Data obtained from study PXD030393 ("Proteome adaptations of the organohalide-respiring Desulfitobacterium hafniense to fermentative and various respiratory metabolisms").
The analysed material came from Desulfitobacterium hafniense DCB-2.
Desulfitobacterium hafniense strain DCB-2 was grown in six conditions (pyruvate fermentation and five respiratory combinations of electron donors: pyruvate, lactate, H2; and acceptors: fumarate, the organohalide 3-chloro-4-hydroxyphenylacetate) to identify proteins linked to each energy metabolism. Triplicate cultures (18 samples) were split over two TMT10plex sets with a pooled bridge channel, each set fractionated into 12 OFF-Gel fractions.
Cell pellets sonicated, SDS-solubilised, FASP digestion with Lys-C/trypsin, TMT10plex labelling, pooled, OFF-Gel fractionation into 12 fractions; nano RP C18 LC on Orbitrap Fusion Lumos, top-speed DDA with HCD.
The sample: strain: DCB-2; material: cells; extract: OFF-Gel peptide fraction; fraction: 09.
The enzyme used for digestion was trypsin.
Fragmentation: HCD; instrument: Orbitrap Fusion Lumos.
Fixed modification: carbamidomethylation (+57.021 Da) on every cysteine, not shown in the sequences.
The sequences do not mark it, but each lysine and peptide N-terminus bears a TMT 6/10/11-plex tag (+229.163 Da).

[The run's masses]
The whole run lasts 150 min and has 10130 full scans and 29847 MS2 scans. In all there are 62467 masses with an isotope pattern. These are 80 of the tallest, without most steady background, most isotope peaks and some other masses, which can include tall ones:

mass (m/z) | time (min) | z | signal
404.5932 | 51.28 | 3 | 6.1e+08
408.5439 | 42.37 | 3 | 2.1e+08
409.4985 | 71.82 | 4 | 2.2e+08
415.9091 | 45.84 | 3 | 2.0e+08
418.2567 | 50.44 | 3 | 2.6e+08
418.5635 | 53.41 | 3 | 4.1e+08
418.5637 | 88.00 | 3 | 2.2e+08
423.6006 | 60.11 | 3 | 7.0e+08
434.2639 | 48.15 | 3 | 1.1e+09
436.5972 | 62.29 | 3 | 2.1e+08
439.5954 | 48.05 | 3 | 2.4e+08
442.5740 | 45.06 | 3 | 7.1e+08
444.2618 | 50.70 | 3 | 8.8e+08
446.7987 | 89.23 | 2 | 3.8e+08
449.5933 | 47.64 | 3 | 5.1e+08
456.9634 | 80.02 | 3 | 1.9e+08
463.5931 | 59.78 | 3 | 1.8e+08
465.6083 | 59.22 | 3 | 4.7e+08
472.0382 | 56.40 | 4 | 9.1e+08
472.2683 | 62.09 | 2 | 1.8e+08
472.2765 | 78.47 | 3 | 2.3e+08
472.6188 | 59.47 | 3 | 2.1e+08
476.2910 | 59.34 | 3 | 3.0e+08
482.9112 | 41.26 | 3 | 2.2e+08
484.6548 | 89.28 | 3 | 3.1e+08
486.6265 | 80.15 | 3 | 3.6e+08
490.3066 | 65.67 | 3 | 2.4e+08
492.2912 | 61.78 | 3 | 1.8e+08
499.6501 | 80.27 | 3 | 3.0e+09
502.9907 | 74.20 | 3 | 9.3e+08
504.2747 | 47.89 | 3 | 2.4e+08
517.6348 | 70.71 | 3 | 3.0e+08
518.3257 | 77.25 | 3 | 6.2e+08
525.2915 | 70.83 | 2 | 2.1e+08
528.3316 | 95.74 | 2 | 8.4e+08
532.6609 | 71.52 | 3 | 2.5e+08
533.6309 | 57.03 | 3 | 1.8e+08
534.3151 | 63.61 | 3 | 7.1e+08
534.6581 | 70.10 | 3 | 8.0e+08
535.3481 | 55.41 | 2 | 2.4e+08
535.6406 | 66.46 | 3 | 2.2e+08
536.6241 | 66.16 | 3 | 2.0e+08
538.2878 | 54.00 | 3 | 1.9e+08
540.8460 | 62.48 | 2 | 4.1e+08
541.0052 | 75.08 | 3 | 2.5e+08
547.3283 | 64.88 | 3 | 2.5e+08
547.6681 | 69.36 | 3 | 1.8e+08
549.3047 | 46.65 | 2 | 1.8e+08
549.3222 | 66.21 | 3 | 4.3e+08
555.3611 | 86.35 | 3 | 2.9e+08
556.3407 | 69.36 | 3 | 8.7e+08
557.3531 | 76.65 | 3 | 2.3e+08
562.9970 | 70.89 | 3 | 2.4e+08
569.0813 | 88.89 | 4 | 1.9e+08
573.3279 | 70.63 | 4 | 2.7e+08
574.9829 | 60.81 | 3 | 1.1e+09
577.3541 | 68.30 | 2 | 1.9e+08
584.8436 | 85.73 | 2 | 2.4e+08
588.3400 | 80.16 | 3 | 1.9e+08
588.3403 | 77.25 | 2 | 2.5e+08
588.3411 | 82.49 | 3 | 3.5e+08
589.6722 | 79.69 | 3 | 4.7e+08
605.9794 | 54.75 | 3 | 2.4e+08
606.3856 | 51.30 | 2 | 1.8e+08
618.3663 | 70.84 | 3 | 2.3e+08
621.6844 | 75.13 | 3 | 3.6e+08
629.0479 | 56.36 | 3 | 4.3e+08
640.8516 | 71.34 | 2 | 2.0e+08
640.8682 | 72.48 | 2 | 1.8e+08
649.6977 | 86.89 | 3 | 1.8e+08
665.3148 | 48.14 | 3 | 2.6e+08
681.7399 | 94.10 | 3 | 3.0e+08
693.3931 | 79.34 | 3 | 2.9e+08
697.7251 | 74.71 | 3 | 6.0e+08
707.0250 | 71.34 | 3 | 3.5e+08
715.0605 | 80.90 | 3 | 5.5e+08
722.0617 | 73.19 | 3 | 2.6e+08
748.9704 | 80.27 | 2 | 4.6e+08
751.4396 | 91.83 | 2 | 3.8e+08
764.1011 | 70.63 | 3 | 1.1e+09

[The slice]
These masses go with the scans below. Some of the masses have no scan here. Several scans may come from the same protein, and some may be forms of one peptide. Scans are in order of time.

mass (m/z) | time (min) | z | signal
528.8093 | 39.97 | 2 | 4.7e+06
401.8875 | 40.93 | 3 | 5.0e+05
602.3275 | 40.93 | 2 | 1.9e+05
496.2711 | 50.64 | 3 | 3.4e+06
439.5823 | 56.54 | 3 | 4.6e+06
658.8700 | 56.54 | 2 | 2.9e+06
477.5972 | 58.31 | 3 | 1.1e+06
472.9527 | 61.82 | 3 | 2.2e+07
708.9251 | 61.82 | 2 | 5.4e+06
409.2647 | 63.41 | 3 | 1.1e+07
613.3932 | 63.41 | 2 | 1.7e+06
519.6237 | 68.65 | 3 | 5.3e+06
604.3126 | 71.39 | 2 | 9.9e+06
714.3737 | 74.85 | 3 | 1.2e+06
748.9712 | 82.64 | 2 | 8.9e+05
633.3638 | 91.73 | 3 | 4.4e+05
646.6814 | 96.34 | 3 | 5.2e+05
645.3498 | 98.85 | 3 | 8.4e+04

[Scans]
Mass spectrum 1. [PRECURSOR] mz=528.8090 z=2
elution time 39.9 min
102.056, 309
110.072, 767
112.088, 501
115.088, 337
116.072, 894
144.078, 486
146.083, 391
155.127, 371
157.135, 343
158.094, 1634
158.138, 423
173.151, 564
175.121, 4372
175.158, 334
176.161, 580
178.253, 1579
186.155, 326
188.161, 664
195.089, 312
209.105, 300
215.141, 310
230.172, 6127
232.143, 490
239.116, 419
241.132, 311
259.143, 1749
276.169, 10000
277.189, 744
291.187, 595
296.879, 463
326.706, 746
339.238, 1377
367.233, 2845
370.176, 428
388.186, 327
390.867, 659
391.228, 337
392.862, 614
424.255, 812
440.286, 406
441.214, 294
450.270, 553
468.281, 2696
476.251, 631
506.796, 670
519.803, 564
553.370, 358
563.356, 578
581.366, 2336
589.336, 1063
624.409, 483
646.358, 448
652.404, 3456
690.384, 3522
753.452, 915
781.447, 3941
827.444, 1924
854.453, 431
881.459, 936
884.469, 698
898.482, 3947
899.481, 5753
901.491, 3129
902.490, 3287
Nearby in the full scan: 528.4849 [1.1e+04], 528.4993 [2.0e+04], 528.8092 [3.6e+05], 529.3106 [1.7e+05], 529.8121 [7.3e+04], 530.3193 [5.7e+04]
Rank 1: HTLAETR
How sure: firm, 99%
From: GCN5-related N-acetyltransferase (Dhaf_2123, B8FS21)
Ion assignments: 175.12 = y1 +R; 276.17 = y2 +T; 476.25 = y4 +AE; 589.34 = y5 +L; 690.38 = y6 +T; 367.23 = b1 +H; 468.28 = b2 +T; 581.37 = b3 +L; 652.40 = b4 +A; 326.71 = b4^2+; 781.45 = b5 +E; 391.23 = b5^2+; 158.09 = y1-NH3; 259.14 = y2-NH3; 388.19 = y3-NH3; 450.27 = b2-H2O; 563.36 = b3-H2O; 339.24 = a1; 440.29 = a2; 553.37 = a3; 624.41 = a4; 753.45 = a5; 519.80 = parent-H2O^2+; 215.14 = internal TL; 102.06 = imm E; 110.07 = imm H; 112.09 = imm R-NH3; 230.17 = tag ion

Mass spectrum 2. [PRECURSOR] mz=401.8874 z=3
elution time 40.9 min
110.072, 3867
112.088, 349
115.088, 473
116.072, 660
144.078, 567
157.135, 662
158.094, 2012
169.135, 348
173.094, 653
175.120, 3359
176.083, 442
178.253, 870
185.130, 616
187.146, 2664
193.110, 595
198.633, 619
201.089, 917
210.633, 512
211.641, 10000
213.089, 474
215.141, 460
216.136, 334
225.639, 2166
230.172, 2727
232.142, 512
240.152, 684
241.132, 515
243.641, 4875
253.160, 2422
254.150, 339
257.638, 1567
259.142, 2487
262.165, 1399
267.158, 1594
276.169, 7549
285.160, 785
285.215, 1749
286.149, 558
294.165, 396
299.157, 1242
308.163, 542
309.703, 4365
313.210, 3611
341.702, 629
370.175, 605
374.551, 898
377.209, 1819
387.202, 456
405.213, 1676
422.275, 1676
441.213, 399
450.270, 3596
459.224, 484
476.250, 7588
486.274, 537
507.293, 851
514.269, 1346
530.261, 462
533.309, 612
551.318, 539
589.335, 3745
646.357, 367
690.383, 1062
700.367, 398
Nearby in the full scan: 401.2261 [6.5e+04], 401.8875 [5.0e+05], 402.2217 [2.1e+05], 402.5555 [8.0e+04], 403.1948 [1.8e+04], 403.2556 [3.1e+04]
Compared with scan 1, the neutral mass is about 147.04 Da heavier. Recurring here: that scan's y1, y2, y4, y5 and y6. Shifted by that mass: scan 1's b1 to 514.27 (b2 here).
Rank 1: M[+15.9949]HTLAETR
How sure: firm, 99%
From: GCN5-related N-acetyltransferase (Dhaf_2123, B8FS21)
Ion assignments: 175.12 = y1 +R; 276.17 = y2 +T; 405.21 = y3 +E; 476.25 = y4 +A; 589.34 = y5 +L; 690.38 = y6 +T; 377.21 = b1 +M[+15.9949]; 514.27 = b2 +H; 257.64 = b2^2+; 308.16 = b3^2+ +T; 158.09 = y1-NH3; 259.14 = y2-NH3; 387.20 = y3-H2O; 459.22 = y4-NH3; 450.27 = b2-CH4SO; 551.32 = b3-CH4SO; 299.16 = b3-H2O^2+; 486.27 = a2; 157.14 = internal LA-CO; 173.09 = internal AE-CO; 185.13 = internal LA; 187.15 = internal TL-CO; 201.09 = internal AE; 215.14 = internal TL; 110.07 = imm H; 112.09 = imm R-NH3; 230.17 = tag ion

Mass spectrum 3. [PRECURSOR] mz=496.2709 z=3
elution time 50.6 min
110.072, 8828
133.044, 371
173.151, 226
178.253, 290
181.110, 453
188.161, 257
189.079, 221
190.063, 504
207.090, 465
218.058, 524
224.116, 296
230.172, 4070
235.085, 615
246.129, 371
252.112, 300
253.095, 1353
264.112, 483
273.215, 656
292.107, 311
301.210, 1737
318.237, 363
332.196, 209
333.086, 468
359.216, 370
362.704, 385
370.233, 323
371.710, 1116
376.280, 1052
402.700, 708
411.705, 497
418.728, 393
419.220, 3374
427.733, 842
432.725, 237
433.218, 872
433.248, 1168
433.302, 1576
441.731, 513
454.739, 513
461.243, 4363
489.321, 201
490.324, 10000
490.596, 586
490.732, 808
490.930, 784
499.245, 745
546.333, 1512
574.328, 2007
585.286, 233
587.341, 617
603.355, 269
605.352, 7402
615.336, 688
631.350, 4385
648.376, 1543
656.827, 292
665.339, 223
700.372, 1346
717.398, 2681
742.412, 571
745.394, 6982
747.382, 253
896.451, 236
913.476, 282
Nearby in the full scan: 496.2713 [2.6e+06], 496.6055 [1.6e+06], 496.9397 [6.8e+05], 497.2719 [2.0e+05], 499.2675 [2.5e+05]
Rank 1: ACLGNHDGGK
How sure: firm, 99%
From: Metallophosphoesterase (Dhaf_3376, B8G2P4)
Ion assignments: 376.28 = y1 +K; 433.30 = y2 +G; 490.32 = y3 +G; 605.35 = y4 +D; 742.41 = y5 +H; 371.71 = y5^2+; 913.48 = y7 +GN; 301.21 = b1 +A; 461.24 = b2 +C; 574.33 = b3 +L; 631.35 = b4 +G; 745.39 = b5 +N; 441.73 = b6^2+ +H; 499.25 = b7^2+ +D; 587.34 = y4-H2O; 362.70 = y5-H2O^2+; 896.45 = y7-NH3; 585.29 = y9-NH3^2+; 432.73 = b6-H2O^2+; 433.22 = b6-NH3^2+; 490.73 = b7-NH3^2+; 273.22 = a1; 433.25 = a2; 546.33 = a3; 603.36 = a4; 717.40 = a5; 490.60 = parent-NH3^3+; 224.12 = internal NH-CO; 252.11 = internal NH; 253.10 = internal HD; 110.07 = imm H; 133.04 = imm C(cam); 230.17 = tag ion; 490.93 = parent-NH3^3+ M+1

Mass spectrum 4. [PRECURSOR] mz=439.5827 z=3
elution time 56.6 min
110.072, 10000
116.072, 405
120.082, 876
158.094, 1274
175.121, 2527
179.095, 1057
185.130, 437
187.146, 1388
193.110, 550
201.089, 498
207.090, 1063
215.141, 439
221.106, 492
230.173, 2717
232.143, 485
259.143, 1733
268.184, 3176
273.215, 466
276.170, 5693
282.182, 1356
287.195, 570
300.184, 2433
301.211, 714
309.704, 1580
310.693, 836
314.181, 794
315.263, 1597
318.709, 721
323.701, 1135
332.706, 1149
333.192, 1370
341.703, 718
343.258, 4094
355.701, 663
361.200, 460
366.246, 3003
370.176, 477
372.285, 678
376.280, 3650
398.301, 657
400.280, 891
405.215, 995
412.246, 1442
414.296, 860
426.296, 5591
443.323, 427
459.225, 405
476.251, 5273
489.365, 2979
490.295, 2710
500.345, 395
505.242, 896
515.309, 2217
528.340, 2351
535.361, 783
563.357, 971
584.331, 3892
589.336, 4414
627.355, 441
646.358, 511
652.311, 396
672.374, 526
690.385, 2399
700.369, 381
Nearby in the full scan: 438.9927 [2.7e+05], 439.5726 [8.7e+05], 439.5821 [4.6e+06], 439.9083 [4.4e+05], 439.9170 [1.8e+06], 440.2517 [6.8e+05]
Against scan 2, this peptide measures about 113.09 Da heavier. Recurring here: that scan's y1, y2, y3, y4, y5 and y6. Shifted by that mass, divided by the ion's charge: that scan's b1 to 490.30 (b2 here), b2 to 627.36 (b3 here), b2^2+ to 314.18 (b3^2+ here).
Rank 1: LM[+15.9949]HTLAETR
How sure: firm, 99%
From: GCN5-related N-acetyltransferase (Dhaf_2123, B8FS21)
Ion assignments: 175.12 = y1 +R; 276.17 = y2 +T; 405.22 = y3 +E; 476.25 = y4 +A; 589.34 = y5 +L; 690.39 = y6 +T; 343.26 = b1 +L; 490.30 = b2 +M[+15.9949]; 627.36 = b3 +H; 314.18 = b3^2+; 158.09 = y1-NH3; 259.14 = y2-NH3; 459.23 = y4-NH3; 672.37 = y6-H2O; 426.30 = b2-CH4SO; 563.36 = b3-CH4SO; 355.70 = b4-H2O^2+; 412.25 = b5-H2O^2+; 315.26 = a1; 185.13 = internal LA; 187.15 = internal TL-CO; 201.09 = internal AE; 215.14 = internal TL; 110.07 = imm H; 230.17 = tag ion

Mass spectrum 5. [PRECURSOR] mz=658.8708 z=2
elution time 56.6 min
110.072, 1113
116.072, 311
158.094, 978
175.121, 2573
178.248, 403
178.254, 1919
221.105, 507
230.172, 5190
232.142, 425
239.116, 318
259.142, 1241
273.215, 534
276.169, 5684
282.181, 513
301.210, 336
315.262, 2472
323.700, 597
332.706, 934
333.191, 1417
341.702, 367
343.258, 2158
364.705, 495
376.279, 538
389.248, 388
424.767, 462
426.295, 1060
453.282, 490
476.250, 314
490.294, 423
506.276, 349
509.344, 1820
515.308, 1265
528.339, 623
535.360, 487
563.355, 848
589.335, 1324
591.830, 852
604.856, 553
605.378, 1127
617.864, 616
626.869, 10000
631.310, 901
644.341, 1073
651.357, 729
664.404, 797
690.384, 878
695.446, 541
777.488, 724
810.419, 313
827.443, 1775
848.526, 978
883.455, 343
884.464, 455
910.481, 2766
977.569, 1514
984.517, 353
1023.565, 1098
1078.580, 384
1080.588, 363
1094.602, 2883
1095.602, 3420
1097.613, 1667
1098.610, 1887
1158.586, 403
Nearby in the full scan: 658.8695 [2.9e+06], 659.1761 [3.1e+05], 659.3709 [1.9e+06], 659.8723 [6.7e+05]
Same neutral mass as scan 4, at another charge and at about the same time. Recurring here: scan 4's b1, b2, y1, y2, y4, y5 and y6.
Rank 1: LM[+15.9949]HTLAETR
How sure: firm, 99%
From: GCN5-related N-acetyltransferase (Dhaf_2123, B8FS21)
Ion assignments: 175.12 = y1 +R; 276.17 = y2 +T; 476.25 = y4 +AE; 589.34 = y5 +L; 690.38 = y6 +T; 827.44 = y7 +H; 343.26 = b1 +L; 490.29 = b2 +M[+15.9949]; 364.71 = b4^2+ +HT; 158.09 = y1-NH3; 259.14 = y2-NH3; 810.42 = y7-NH3; 910.48 = y8-CH4SO; 426.30 = b2-CH4SO; 563.36 = b3-CH4SO; 664.40 = b4-CH4SO; 777.49 = b5-CH4SO; 848.53 = b6-CH4SO; 977.57 = b7-CH4SO; 1023.57 = b7-H2O; 315.26 = a1; 626.87 = parent-CH4SO^2+; 110.07 = imm H; 230.17 = tag ion

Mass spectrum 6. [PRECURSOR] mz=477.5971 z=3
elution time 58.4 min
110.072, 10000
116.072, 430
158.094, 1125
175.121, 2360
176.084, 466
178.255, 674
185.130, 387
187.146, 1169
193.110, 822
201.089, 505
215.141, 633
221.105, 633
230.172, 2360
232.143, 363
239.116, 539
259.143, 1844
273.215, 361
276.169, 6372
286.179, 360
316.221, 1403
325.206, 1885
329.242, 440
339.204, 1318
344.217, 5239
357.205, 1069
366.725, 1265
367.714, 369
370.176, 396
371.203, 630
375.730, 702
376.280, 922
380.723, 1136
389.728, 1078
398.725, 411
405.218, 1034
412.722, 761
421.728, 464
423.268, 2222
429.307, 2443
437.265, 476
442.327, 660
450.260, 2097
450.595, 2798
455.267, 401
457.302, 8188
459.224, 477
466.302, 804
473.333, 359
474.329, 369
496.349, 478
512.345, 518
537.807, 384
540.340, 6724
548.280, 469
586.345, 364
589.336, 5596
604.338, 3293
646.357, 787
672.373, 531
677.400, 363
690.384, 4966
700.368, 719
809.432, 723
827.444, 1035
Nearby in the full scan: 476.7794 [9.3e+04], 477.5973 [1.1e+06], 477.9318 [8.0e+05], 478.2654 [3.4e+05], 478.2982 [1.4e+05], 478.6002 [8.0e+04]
Compared with scan 5, this peptide measures about 114.04 Da heavier. The peaks in common include that scan's y1, y2, y5, y6 and y7. Moved by the same mass, divided by the ion's charge: scan 5's b1 to 457.30 (b2 here), b2 to 604.34 (b3 here), b4^2+ to 421.73 (b5^2+ here).
Rank 1: NLM[+15.9949]HTLAETR
How sure: firm, 99%
From: GCN5-related N-acetyltransferase (Dhaf_2123, B8FS21)
Ion assignments: 175.12 = y1 +R; 276.17 = y2 +T; 589.34 = y5 +LAE; 690.38 = y6 +T; 827.44 = y7 +H; 344.22 = b1 +N; 457.30 = b2 +L; 604.34 = b3 +M[+15.9949]; 371.20 = b4^2+ +H; 421.73 = b5^2+ +T; 158.09 = y1-NH3; 259.14 = y2-NH3; 459.22 = y4-NH3; 672.37 = y6-H2O; 809.43 = y7-H2O; 405.22 = y7-H2O^2+; 540.34 = b3-CH4SO; 677.40 = b4-CH4SO; 412.72 = b5-H2O^2+; 316.22 = a1; 429.31 = a2; 185.13 = internal LA; 187.15 = internal TL-CO; 201.09 = internal AE; 215.14 = internal TL; 221.11 = internal HT-H2O; 239.12 = internal HT; 286.18 = internal TLA; 110.07 = imm H; 230.17 = tag ion

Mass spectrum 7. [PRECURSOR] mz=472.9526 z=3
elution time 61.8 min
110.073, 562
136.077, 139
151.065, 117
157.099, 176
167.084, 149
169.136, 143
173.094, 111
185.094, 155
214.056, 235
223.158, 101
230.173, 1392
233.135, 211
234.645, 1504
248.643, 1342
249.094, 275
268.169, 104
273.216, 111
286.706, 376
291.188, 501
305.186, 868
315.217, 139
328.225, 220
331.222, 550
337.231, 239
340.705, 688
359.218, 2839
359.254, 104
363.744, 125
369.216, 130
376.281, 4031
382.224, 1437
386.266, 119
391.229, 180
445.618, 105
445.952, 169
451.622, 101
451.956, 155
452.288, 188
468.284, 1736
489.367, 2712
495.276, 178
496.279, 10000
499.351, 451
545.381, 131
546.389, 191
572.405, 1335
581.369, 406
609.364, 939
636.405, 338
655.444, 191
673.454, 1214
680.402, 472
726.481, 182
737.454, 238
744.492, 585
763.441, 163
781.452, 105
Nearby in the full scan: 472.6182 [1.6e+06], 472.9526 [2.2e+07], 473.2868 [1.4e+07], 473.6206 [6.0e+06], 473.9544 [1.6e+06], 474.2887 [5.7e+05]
Rank 1: EHIATM[+15.9949]IK
How sure: firm, 99%
From: GCN5-related N-acetyltransferase (Dhaf_2123, B8FS21)
Ion assignments: 376.28 = y1 +K; 489.37 = y2 +I; 636.41 = y3 +M[+15.9949]; 737.45 = y4 +T; 359.22 = b1 +E; 496.28 = b2 +H; 248.64 = b2^2+; 609.36 = b3 +I; 305.19 = b3^2+; 680.40 = b4 +A; 340.71 = b4^2+; 781.45 = b5 +T; 391.23 = b5^2+; 359.25 = y1-NH3; 572.41 = y3-CH4SO; 673.45 = y4-CH4SO; 744.49 = y5-CH4SO; 452.29 = y6-H2O^2+; 763.44 = b5-H2O; 382.22 = b5-H2O^2+; 331.22 = a1; 468.28 = a2; 581.37 = a3; 451.62 = parent-CH4SO^3+; 173.09 = internal AT; 249.09 = internal TM[+15.9949]; 110.07 = imm H; 230.17 = tag ion; 451.96 = parent-CH4SO^3+ M+1

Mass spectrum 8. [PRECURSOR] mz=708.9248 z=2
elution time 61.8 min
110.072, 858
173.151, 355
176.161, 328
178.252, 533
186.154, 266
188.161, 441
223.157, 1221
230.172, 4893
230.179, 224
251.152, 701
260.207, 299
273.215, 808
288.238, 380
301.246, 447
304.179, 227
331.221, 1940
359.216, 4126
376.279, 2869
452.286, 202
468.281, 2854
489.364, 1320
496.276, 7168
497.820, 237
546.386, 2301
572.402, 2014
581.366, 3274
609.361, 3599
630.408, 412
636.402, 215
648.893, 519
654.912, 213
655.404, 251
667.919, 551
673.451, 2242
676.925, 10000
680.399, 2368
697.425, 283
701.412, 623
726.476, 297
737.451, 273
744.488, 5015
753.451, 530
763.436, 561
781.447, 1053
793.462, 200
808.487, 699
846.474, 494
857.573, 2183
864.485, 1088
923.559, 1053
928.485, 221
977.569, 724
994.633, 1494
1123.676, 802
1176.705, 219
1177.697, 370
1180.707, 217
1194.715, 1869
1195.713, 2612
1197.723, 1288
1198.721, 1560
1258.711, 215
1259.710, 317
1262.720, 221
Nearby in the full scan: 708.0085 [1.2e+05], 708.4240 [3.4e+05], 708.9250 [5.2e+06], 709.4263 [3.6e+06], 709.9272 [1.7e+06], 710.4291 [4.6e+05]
Same neutral mass as scan 7, at another charge and at about the same time. The peaks in common include scan 7's b2, b3, b4, b5, y1, y2, y3 and y4.
Rank 1: EHIATM[+15.9949]IK
How sure: firm, 99%
From: GCN5-related N-acetyltransferase (Dhaf_2123, B8FS21)
Ion assignments: 376.28 = y1 +K; 489.36 = y2 +I; 636.40 = y3 +M[+15.9949]; 737.45 = y4 +T; 808.49 = y5 +A; 359.22 = b1 +E; 496.28 = b2 +H; 609.36 = b3 +I; 680.40 = b4 +A; 781.45 = b5 +T; 928.49 = b6 +M[+15.9949]; 572.40 = y3-CH4SO; 673.45 = y4-CH4SO; 744.49 = y5-CH4SO; 857.57 = y6-CH4SO; 452.29 = y6-H2O^2+; 994.63 = y7-CH4SO; 763.44 = b5-H2O; 864.49 = b6-CH4SO; 977.57 = b7-CH4SO; 331.22 = a1; 468.28 = a2; 581.37 = a3; 753.45 = a5; 676.93 = parent-CH4SO^2+; 110.07 = imm H; 230.17 = tag ion

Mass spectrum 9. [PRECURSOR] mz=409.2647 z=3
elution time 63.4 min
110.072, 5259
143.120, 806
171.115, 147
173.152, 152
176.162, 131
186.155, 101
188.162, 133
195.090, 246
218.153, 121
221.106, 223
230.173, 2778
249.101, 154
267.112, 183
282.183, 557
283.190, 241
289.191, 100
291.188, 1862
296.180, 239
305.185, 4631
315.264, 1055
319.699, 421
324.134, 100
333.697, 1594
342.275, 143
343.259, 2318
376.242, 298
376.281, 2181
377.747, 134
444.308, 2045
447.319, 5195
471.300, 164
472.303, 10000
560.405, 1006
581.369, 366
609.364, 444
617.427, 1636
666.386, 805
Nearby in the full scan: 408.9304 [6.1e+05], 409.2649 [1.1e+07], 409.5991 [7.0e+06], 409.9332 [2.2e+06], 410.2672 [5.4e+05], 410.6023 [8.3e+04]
Rank 1: LQ[+0.9840]HGLAK
How sure: firm, 99%
From: Electron transfer flavoprotein alpha/beta-subunit (Dhaf_2775, B8FX80)
Ion assignments: 376.28 = y1 +K; 447.32 = y2 +A; 560.41 = y3 +L; 617.43 = y4 +G; 377.75 = y5^2+ +H; 343.26 = b1 +L; 472.30 = b2 +Q[+0.9840]; 609.36 = b3 +H; 305.19 = b3^2+; 666.39 = b4 +G; 333.70 = b4^2+; 296.18 = b3-H2O^2+; 315.26 = a1; 444.31 = a2; 581.37 = a3; 143.12 = internal GL-CO; 171.12 = internal GL; 195.09 = internal HG; 267.11 = internal Q[+0.9840]H; 324.13 = internal Q[+0.9840]HG; 110.07 = imm H; 230.17 = tag ion

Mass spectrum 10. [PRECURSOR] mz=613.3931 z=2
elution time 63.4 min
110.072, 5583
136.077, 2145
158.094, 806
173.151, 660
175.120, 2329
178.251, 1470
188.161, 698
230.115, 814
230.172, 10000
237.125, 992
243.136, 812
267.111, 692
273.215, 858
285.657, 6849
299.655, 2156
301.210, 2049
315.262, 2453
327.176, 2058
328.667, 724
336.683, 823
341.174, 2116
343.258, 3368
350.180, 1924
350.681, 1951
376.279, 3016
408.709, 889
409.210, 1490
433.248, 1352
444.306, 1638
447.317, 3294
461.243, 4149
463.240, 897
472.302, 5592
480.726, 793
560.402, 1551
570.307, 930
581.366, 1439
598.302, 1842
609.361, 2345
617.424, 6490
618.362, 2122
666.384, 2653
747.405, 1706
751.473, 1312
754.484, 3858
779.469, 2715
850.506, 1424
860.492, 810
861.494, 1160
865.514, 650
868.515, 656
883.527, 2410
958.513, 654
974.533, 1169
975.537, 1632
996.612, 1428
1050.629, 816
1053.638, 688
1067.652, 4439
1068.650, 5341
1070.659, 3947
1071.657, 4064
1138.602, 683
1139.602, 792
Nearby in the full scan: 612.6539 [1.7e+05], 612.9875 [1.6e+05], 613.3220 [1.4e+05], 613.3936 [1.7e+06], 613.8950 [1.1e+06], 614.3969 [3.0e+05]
The same neutral mass as scan 9, at another charge and at about the same time. The peaks in common include scan 9's b1, b2, b3, b4, y1, y2, y3 and y4.
Rank 1: LQ[+0.9840]HGLAK
How sure: firm, 99%
From: Electron transfer flavoprotein alpha/beta-subunit (Dhaf_2775, B8FX80)
Ion assignments: 376.28 = y1 +K; 447.32 = y2 +A; 560.40 = y3 +L; 617.42 = y4 +G; 754.48 = y5 +H; 883.53 = y6 +Q[+0.9840]; 343.26 = b1 +L; 472.30 = b2 +Q[+0.9840]; 609.36 = b3 +H; 666.38 = b4 +G; 779.47 = b5 +L; 850.51 = b6 +A; 315.26 = a1; 444.31 = a2; 581.37 = a3; 751.47 = a5; 110.07 = imm H; 230.17 = tag ion

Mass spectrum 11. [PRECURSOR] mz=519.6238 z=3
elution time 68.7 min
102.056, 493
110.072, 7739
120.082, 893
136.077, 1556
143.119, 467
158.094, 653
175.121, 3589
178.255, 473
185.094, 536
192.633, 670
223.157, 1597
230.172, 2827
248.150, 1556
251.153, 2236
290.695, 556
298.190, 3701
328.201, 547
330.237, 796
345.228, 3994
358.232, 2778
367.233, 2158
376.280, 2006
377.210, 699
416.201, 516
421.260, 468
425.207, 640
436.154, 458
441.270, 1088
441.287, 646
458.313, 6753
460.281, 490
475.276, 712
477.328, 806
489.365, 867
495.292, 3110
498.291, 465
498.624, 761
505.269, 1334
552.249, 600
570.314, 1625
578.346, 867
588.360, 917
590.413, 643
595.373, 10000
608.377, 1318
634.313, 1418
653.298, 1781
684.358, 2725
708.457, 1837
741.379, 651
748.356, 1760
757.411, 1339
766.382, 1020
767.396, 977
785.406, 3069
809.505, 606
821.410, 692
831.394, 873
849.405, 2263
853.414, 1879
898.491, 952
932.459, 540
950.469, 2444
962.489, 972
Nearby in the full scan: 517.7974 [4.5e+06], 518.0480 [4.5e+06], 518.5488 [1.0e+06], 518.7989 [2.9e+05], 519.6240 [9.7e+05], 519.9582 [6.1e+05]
Rank 1: QM[+15.9949]ENTIHLGLR
How sure: firm, 99%
From: Single-stranded-DNA-specific exonuclease RecJ (Dhaf_3611, B8FQU1)
Ion assignments: 175.12 = y1 +R; 345.23 = y3 +GL; 458.31 = y4 +L; 595.37 = y5 +H; 298.19 = y5^2+; 708.46 = y6 +I; 809.51 = y7 +T; 358.23 = b1 +Q; 505.27 = b2 +M[+15.9949]; 634.31 = b3 +E; 748.36 = b4 +N; 849.41 = b5 +T; 962.49 = b6 +I; 158.09 = y1-NH3; 328.20 = y3-NH3; 441.29 = y4-NH3; 578.35 = y5-NH3; 441.27 = b2-CH4SO; 570.31 = b3-CH4SO; 684.36 = b4-CH4SO; 785.41 = b5-CH4SO; 831.39 = b5-H2O; 898.49 = b6-CH4SO; 330.24 = a1; 821.41 = a5; 498.29 = parent-CH4SO^3+; 223.16 = internal IH-CO; 251.15 = internal IH; 421.26 = internal IHLG; 102.06 = imm E; 110.07 = imm H; 230.17 = tag ion; 498.62 = parent-CH4SO^3+ M+1

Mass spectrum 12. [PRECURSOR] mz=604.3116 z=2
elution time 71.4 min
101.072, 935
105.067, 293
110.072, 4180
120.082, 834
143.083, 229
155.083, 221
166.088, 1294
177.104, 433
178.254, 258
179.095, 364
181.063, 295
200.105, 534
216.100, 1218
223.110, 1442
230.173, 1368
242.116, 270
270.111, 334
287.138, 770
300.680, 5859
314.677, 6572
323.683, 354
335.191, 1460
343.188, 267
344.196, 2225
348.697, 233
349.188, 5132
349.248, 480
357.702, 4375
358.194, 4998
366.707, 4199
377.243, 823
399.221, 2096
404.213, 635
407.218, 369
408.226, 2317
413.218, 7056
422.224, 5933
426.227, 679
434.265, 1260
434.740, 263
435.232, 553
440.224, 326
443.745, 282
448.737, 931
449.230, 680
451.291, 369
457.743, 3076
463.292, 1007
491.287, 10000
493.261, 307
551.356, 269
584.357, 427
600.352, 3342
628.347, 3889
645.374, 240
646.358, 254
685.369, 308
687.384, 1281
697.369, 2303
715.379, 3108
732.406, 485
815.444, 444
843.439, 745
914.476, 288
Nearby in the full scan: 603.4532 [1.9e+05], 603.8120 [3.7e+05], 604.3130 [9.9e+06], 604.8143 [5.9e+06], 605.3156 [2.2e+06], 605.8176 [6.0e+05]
Rank 1: FGGHSQAAGF
How sure: firm, 99%
From: Single-stranded-DNA-specific exonuclease RecJ (Dhaf_3611, B8FQU1)
Ion assignments: 166.09 = y1 +F; 223.11 = y2 +G; 377.24 = b1 +F; 434.27 = b2 +G; 491.29 = b3 +G; 628.35 = b4 +H; 715.38 = b5 +S; 358.19 = b5^2+; 843.44 = b6 +Q; 422.22 = b6^2+; 914.48 = b7 +A; 457.74 = b7^2+; 493.26 = b8^2+ +A; 697.37 = b5-H2O; 349.19 = b5-H2O^2+; 413.22 = b6-H2O^2+; 448.74 = b7-H2O^2+; 449.23 = b7-NH3^2+; 349.25 = a1; 463.29 = a3; 600.35 = a4; 687.38 = a5; 815.44 = a6; 143.08 = internal AA; 200.11 = internal QA; 216.10 = internal SQ; 287.14 = internal SQA; 101.07 = imm Q; 110.07 = imm H; 120.08 = imm F; 230.17 = tag ion

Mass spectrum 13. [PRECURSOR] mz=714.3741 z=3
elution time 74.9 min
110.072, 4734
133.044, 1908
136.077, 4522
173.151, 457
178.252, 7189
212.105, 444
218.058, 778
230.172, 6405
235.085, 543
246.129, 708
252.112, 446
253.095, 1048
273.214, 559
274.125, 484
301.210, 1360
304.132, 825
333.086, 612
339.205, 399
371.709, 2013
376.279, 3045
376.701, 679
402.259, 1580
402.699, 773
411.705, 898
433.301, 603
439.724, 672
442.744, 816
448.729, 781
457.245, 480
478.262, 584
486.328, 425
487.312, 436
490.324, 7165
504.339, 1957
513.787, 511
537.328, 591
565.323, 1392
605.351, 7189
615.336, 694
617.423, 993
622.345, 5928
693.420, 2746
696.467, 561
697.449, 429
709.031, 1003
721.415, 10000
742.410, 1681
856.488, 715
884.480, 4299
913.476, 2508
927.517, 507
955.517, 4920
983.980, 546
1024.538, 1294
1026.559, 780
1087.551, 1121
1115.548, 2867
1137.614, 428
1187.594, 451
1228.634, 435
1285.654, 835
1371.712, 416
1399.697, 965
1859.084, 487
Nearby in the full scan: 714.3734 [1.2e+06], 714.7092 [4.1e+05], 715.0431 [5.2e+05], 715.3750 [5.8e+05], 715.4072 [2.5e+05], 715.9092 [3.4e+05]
Against scan 3, the neutral mass is about 654.31 Da heavier. Shared peaks include scan 3's b1, y1, y2, y3, y4, y5, y5^2+ and y7. Shifted by that mass: that scan's b2 to 1115.55 (b8 here), b3 to 1228.63 (b9 here), b4 to 1285.65 (b10 here), b5 to 1399.70 (b11 here).
Rank 1: ATYGVYACLGNHDGGK
How sure: firm, 99%
From: Metallophosphoesterase (Dhaf_3376, B8G2P4)
Ion assignments: 376.28 = y1 +K; 433.30 = y2 +G; 490.32 = y3 +G; 605.35 = y4 +D; 742.41 = y5 +H; 371.71 = y5^2+; 913.48 = y7 +GN; 457.25 = y7^2+; 1026.56 = y8 +L; 513.79 = y8^2+; 301.21 = b1 +A; 402.26 = b2 +T; 565.32 = b3 +Y; 622.35 = b4 +G; 721.42 = b5 +V; 884.48 = b6 +Y; 955.52 = b7 +A; 1115.55 = b8 +C; 1228.63 = b9 +L; 1285.65 = b10 +G; 1399.70 = b11 +N; 448.73 = y7-NH3^2+; 273.21 = a1; 537.33 = a3; 693.42 = a5; 856.49 = a6; 927.52 = a7; 1087.55 = a8; 1371.71 = a11; 246.13 = internal CL-CO; 252.11 = internal NH; 253.10 = internal HD; 274.13 = internal CL; 110.07 = imm H; 133.04 = imm C(cam); 136.08 = imm Y; 230.17 = tag ion

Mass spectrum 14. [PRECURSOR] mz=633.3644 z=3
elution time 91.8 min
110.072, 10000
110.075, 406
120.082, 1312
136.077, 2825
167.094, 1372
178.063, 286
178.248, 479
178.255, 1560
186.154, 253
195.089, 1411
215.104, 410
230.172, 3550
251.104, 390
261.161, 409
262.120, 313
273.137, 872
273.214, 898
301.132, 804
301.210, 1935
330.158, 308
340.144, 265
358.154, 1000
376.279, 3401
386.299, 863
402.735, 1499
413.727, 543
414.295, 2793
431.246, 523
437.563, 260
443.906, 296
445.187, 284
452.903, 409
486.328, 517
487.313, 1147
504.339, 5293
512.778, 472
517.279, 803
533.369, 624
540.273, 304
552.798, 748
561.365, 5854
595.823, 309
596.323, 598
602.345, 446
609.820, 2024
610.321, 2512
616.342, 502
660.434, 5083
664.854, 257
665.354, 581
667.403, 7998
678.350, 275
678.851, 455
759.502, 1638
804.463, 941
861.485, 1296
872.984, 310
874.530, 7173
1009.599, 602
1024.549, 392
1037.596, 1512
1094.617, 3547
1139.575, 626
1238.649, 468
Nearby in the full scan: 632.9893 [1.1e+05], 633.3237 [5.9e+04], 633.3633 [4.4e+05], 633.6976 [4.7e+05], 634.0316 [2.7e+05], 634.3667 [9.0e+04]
Rank 1: ALFVVDYGHYQK
How sure: firm, 99%
From: Metallophosphoesterase (Dhaf_3376, B8G2P4)
Ion assignments: 376.28 = y1 +K; 504.34 = y2 +Q; 667.40 = y3 +Y; 804.46 = y4 +H; 402.74 = y4^2+; 861.49 = y5 +G; 431.25 = y5^2+; 1024.55 = y6 +Y; 512.78 = y6^2+; 1139.58 = y7 +D; 1238.65 = y8 +V; 301.21 = b1 +A; 414.30 = b2 +L; 561.37 = b3 +F; 660.43 = b4 +V; 759.50 = b5 +V; 874.53 = b6 +D; 1037.60 = b7 +Y; 1094.62 = b8 +G; 616.34 = b9^2+ +H; 486.33 = y2-H2O; 487.31 = y2-NH3; 273.21 = a1; 386.30 = a2; 533.37 = a3; 1009.60 = a7; 167.09 = internal GH-CO; 195.09 = internal GH; 215.10 = internal VD; 261.16 = internal LF; 273.14 = internal HY-CO; 301.13 = internal HY; 358.15 = internal YGH; 110.07 = imm H; 120.08 = imm F; 136.08 = imm Y; 230.17 = tag ion

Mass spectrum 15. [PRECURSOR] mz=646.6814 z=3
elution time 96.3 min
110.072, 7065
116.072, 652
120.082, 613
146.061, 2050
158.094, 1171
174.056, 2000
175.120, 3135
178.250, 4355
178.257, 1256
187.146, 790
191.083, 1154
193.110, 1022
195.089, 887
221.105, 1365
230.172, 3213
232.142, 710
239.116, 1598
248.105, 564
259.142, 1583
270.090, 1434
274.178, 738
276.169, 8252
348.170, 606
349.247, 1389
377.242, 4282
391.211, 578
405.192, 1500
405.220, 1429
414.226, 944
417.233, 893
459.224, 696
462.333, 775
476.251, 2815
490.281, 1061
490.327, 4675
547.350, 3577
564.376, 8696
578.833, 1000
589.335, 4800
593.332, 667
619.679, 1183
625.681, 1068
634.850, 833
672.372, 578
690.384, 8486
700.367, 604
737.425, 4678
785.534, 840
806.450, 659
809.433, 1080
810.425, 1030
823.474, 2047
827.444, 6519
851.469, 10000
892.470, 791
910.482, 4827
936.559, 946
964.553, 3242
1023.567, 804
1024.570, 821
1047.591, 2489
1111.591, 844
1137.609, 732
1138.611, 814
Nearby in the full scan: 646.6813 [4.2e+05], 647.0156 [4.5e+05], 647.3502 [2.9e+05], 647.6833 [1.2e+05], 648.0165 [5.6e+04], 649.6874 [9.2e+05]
Relative to scan 6, the neutral mass is about 507.25 Da heavier. Recurring here: scan 6's y1, y2, y5, y6 and y7. Moved by the same mass: that scan's b1 to 851.47 (b5 here), b2 to 964.55 (b6 here), b3 to 1111.59 (b7 here).
Rank 1: FIGW[+3.9949]NLM[+15.9949]HTLAETR
How sure: good, 90%
From: GCN5-related N-acetyltransferase (Dhaf_2123, B8FS21)
Ion assignments: 175.12 = y1 +R; 276.17 = y2 +T; 476.25 = y4 +AE; 589.34 = y5 +L; 690.38 = y6 +T; 827.44 = y7 +H; 414.23 = y7^2+; 377.24 = b1 +F; 490.33 = b2 +I; 547.35 = b3 +G; 737.43 = b4 +W[+3.9949]; 851.47 = b5 +N; 964.55 = b6 +L; 1111.59 = b7 +M[+15.9949]; 158.09 = y1-NH3; 259.14 = y2-NH3; 459.22 = y4-NH3; 672.37 = y6-H2O; 809.43 = y7-H2O; 810.43 = y7-NH3; 405.22 = y7-H2O^2+; 910.48 = y8-CH4SO; 1023.57 = y9-CH4SO; 1137.61 = y10-CH4SO; 1047.59 = b7-CH4SO; 349.25 = a1; 462.33 = a2; 823.47 = a5; 936.56 = a6; 221.11 = internal HT-H2O; 239.12 = internal HT; 248.11 = internal GW[+3.9949]; 110.07 = imm H; 120.08 = imm F; 230.17 = tag ion; 1024.57 = y9-CH4SO M+1; 1138.61 = y10-CH4SO M+1

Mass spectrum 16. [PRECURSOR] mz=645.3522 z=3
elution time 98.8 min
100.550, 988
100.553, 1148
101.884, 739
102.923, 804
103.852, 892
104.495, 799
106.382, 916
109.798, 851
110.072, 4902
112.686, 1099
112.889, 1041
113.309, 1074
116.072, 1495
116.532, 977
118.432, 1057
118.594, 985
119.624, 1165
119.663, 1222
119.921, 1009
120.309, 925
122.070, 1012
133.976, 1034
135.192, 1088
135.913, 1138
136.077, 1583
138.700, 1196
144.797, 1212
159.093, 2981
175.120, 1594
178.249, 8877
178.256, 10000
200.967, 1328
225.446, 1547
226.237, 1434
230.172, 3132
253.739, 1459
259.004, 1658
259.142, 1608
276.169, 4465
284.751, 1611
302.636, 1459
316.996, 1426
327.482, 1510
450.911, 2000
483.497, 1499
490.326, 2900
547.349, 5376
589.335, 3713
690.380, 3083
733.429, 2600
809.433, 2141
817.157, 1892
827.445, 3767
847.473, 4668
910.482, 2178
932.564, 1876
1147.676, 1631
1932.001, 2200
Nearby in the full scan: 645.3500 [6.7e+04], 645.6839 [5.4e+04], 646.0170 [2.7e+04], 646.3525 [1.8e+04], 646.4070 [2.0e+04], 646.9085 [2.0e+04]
Compared with scan 15, the neutral mass is about 3.99 Da lighter. Recurring here: that scan's b2, b3, y1, y2, y5, y6 and y7. Shifted by that mass: scan 15's b4 to 733.43, b5 to 847.47.
Rank 1: FIGWNLM[+15.9949]HTLAETR
How sure: firm, 99%
From: GCN5-related N-acetyltransferase (Dhaf_2123, B8FS21)
Ion assignments: 175.12 = y1 +R; 276.17 = y2 +T; 589.34 = y5 +LAE; 690.38 = y6 +T; 827.45 = y7 +H; 490.33 = b2 +FI; 547.35 = b3 +G; 733.43 = b4 +W; 847.47 = b5 +N; 259.14 = y2-NH3; 809.43 = y7-H2O; 910.48 = y8-CH4SO; 110.07 = imm H; 159.09 = imm W; 230.17 = tag ion

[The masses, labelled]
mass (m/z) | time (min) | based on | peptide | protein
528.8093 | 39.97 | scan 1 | HTLAETR | GCN5-related N-acetyltransferase (B8FS21)
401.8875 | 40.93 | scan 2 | M[+15.9949]HTLAETR | GCN5-related N-acetyltransferase (B8FS21)
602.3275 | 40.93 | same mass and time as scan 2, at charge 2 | M[+15.9949]HTLAETR | GCN5-related N-acetyltransferase (B8FS21)
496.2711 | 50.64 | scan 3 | ACLGNHDGGK | Metallophosphoesterase (B8G2P4)
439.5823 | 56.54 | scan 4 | LM[+15.9949]HTLAETR | GCN5-related N-acetyltransferase (B8FS21)
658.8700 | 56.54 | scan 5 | LM[+15.9949]HTLAETR | GCN5-related N-acetyltransferase (B8FS21)
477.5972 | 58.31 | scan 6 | NLM[+15.9949]HTLAETR | GCN5-related N-acetyltransferase (B8FS21)
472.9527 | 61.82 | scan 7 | EHIATM[+15.9949]IK | GCN5-related N-acetyltransferase (B8FS21)
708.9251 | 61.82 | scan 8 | EHIATM[+15.9949]IK | GCN5-related N-acetyltransferase (B8FS21)
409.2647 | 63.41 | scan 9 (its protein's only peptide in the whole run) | LQ[+0.9840]HGLAK | Electron transfer flavoprotein alpha/beta-subunit (B8FX80) (rests on one peptide)
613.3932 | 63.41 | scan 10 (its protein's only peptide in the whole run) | LQ[+0.9840]HGLAK | Electron transfer flavoprotein alpha/beta-subunit (B8FX80) (rests on one peptide)
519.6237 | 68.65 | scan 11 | QM[+15.9949]ENTIHLGLR | Single-stranded-DNA-specific exonuclease RecJ (B8FQU1)
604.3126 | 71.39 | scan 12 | FGGHSQAAGF | Single-stranded-DNA-specific exonuclease RecJ (B8FQU1)
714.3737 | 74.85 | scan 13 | ATYGVYACLGNHDGGK | Metallophosphoesterase (B8G2P4)
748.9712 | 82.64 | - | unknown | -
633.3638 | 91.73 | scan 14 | ALFVVDYGHYQK | Metallophosphoesterase (B8G2P4)
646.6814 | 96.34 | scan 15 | FIGW[+3.9949]NLM[+15.9949]HTLAETR | GCN5-related N-acetyltransferase (B8FS21)
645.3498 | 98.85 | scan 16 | FIGWNLM[+15.9949]HTLAETR | GCN5-related N-acetyltransferase (B8FS21)

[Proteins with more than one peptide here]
- Scans 1, 2, 4, 5, 6, 7, 8, 15 and 16: 6 peptides of GCN5-related N-acetyltransferase (Dhaf_2123, B8FS21). These scans cover residues 39-60 of its 179 residues.
- Scans 3, 13 and 14: 3 peptides of Metallophosphoesterase (Dhaf_3376, B8G2P4). These scans cover residues 219-234 and 336-347 of its 381 residues.
- Scans 11 and 12: 2 peptides of Single-stranded-DNA-specific exonuclease RecJ (Dhaf_3611, B8FQU1). These scans cover residues 257-267 and 418-427 of its 801 residues.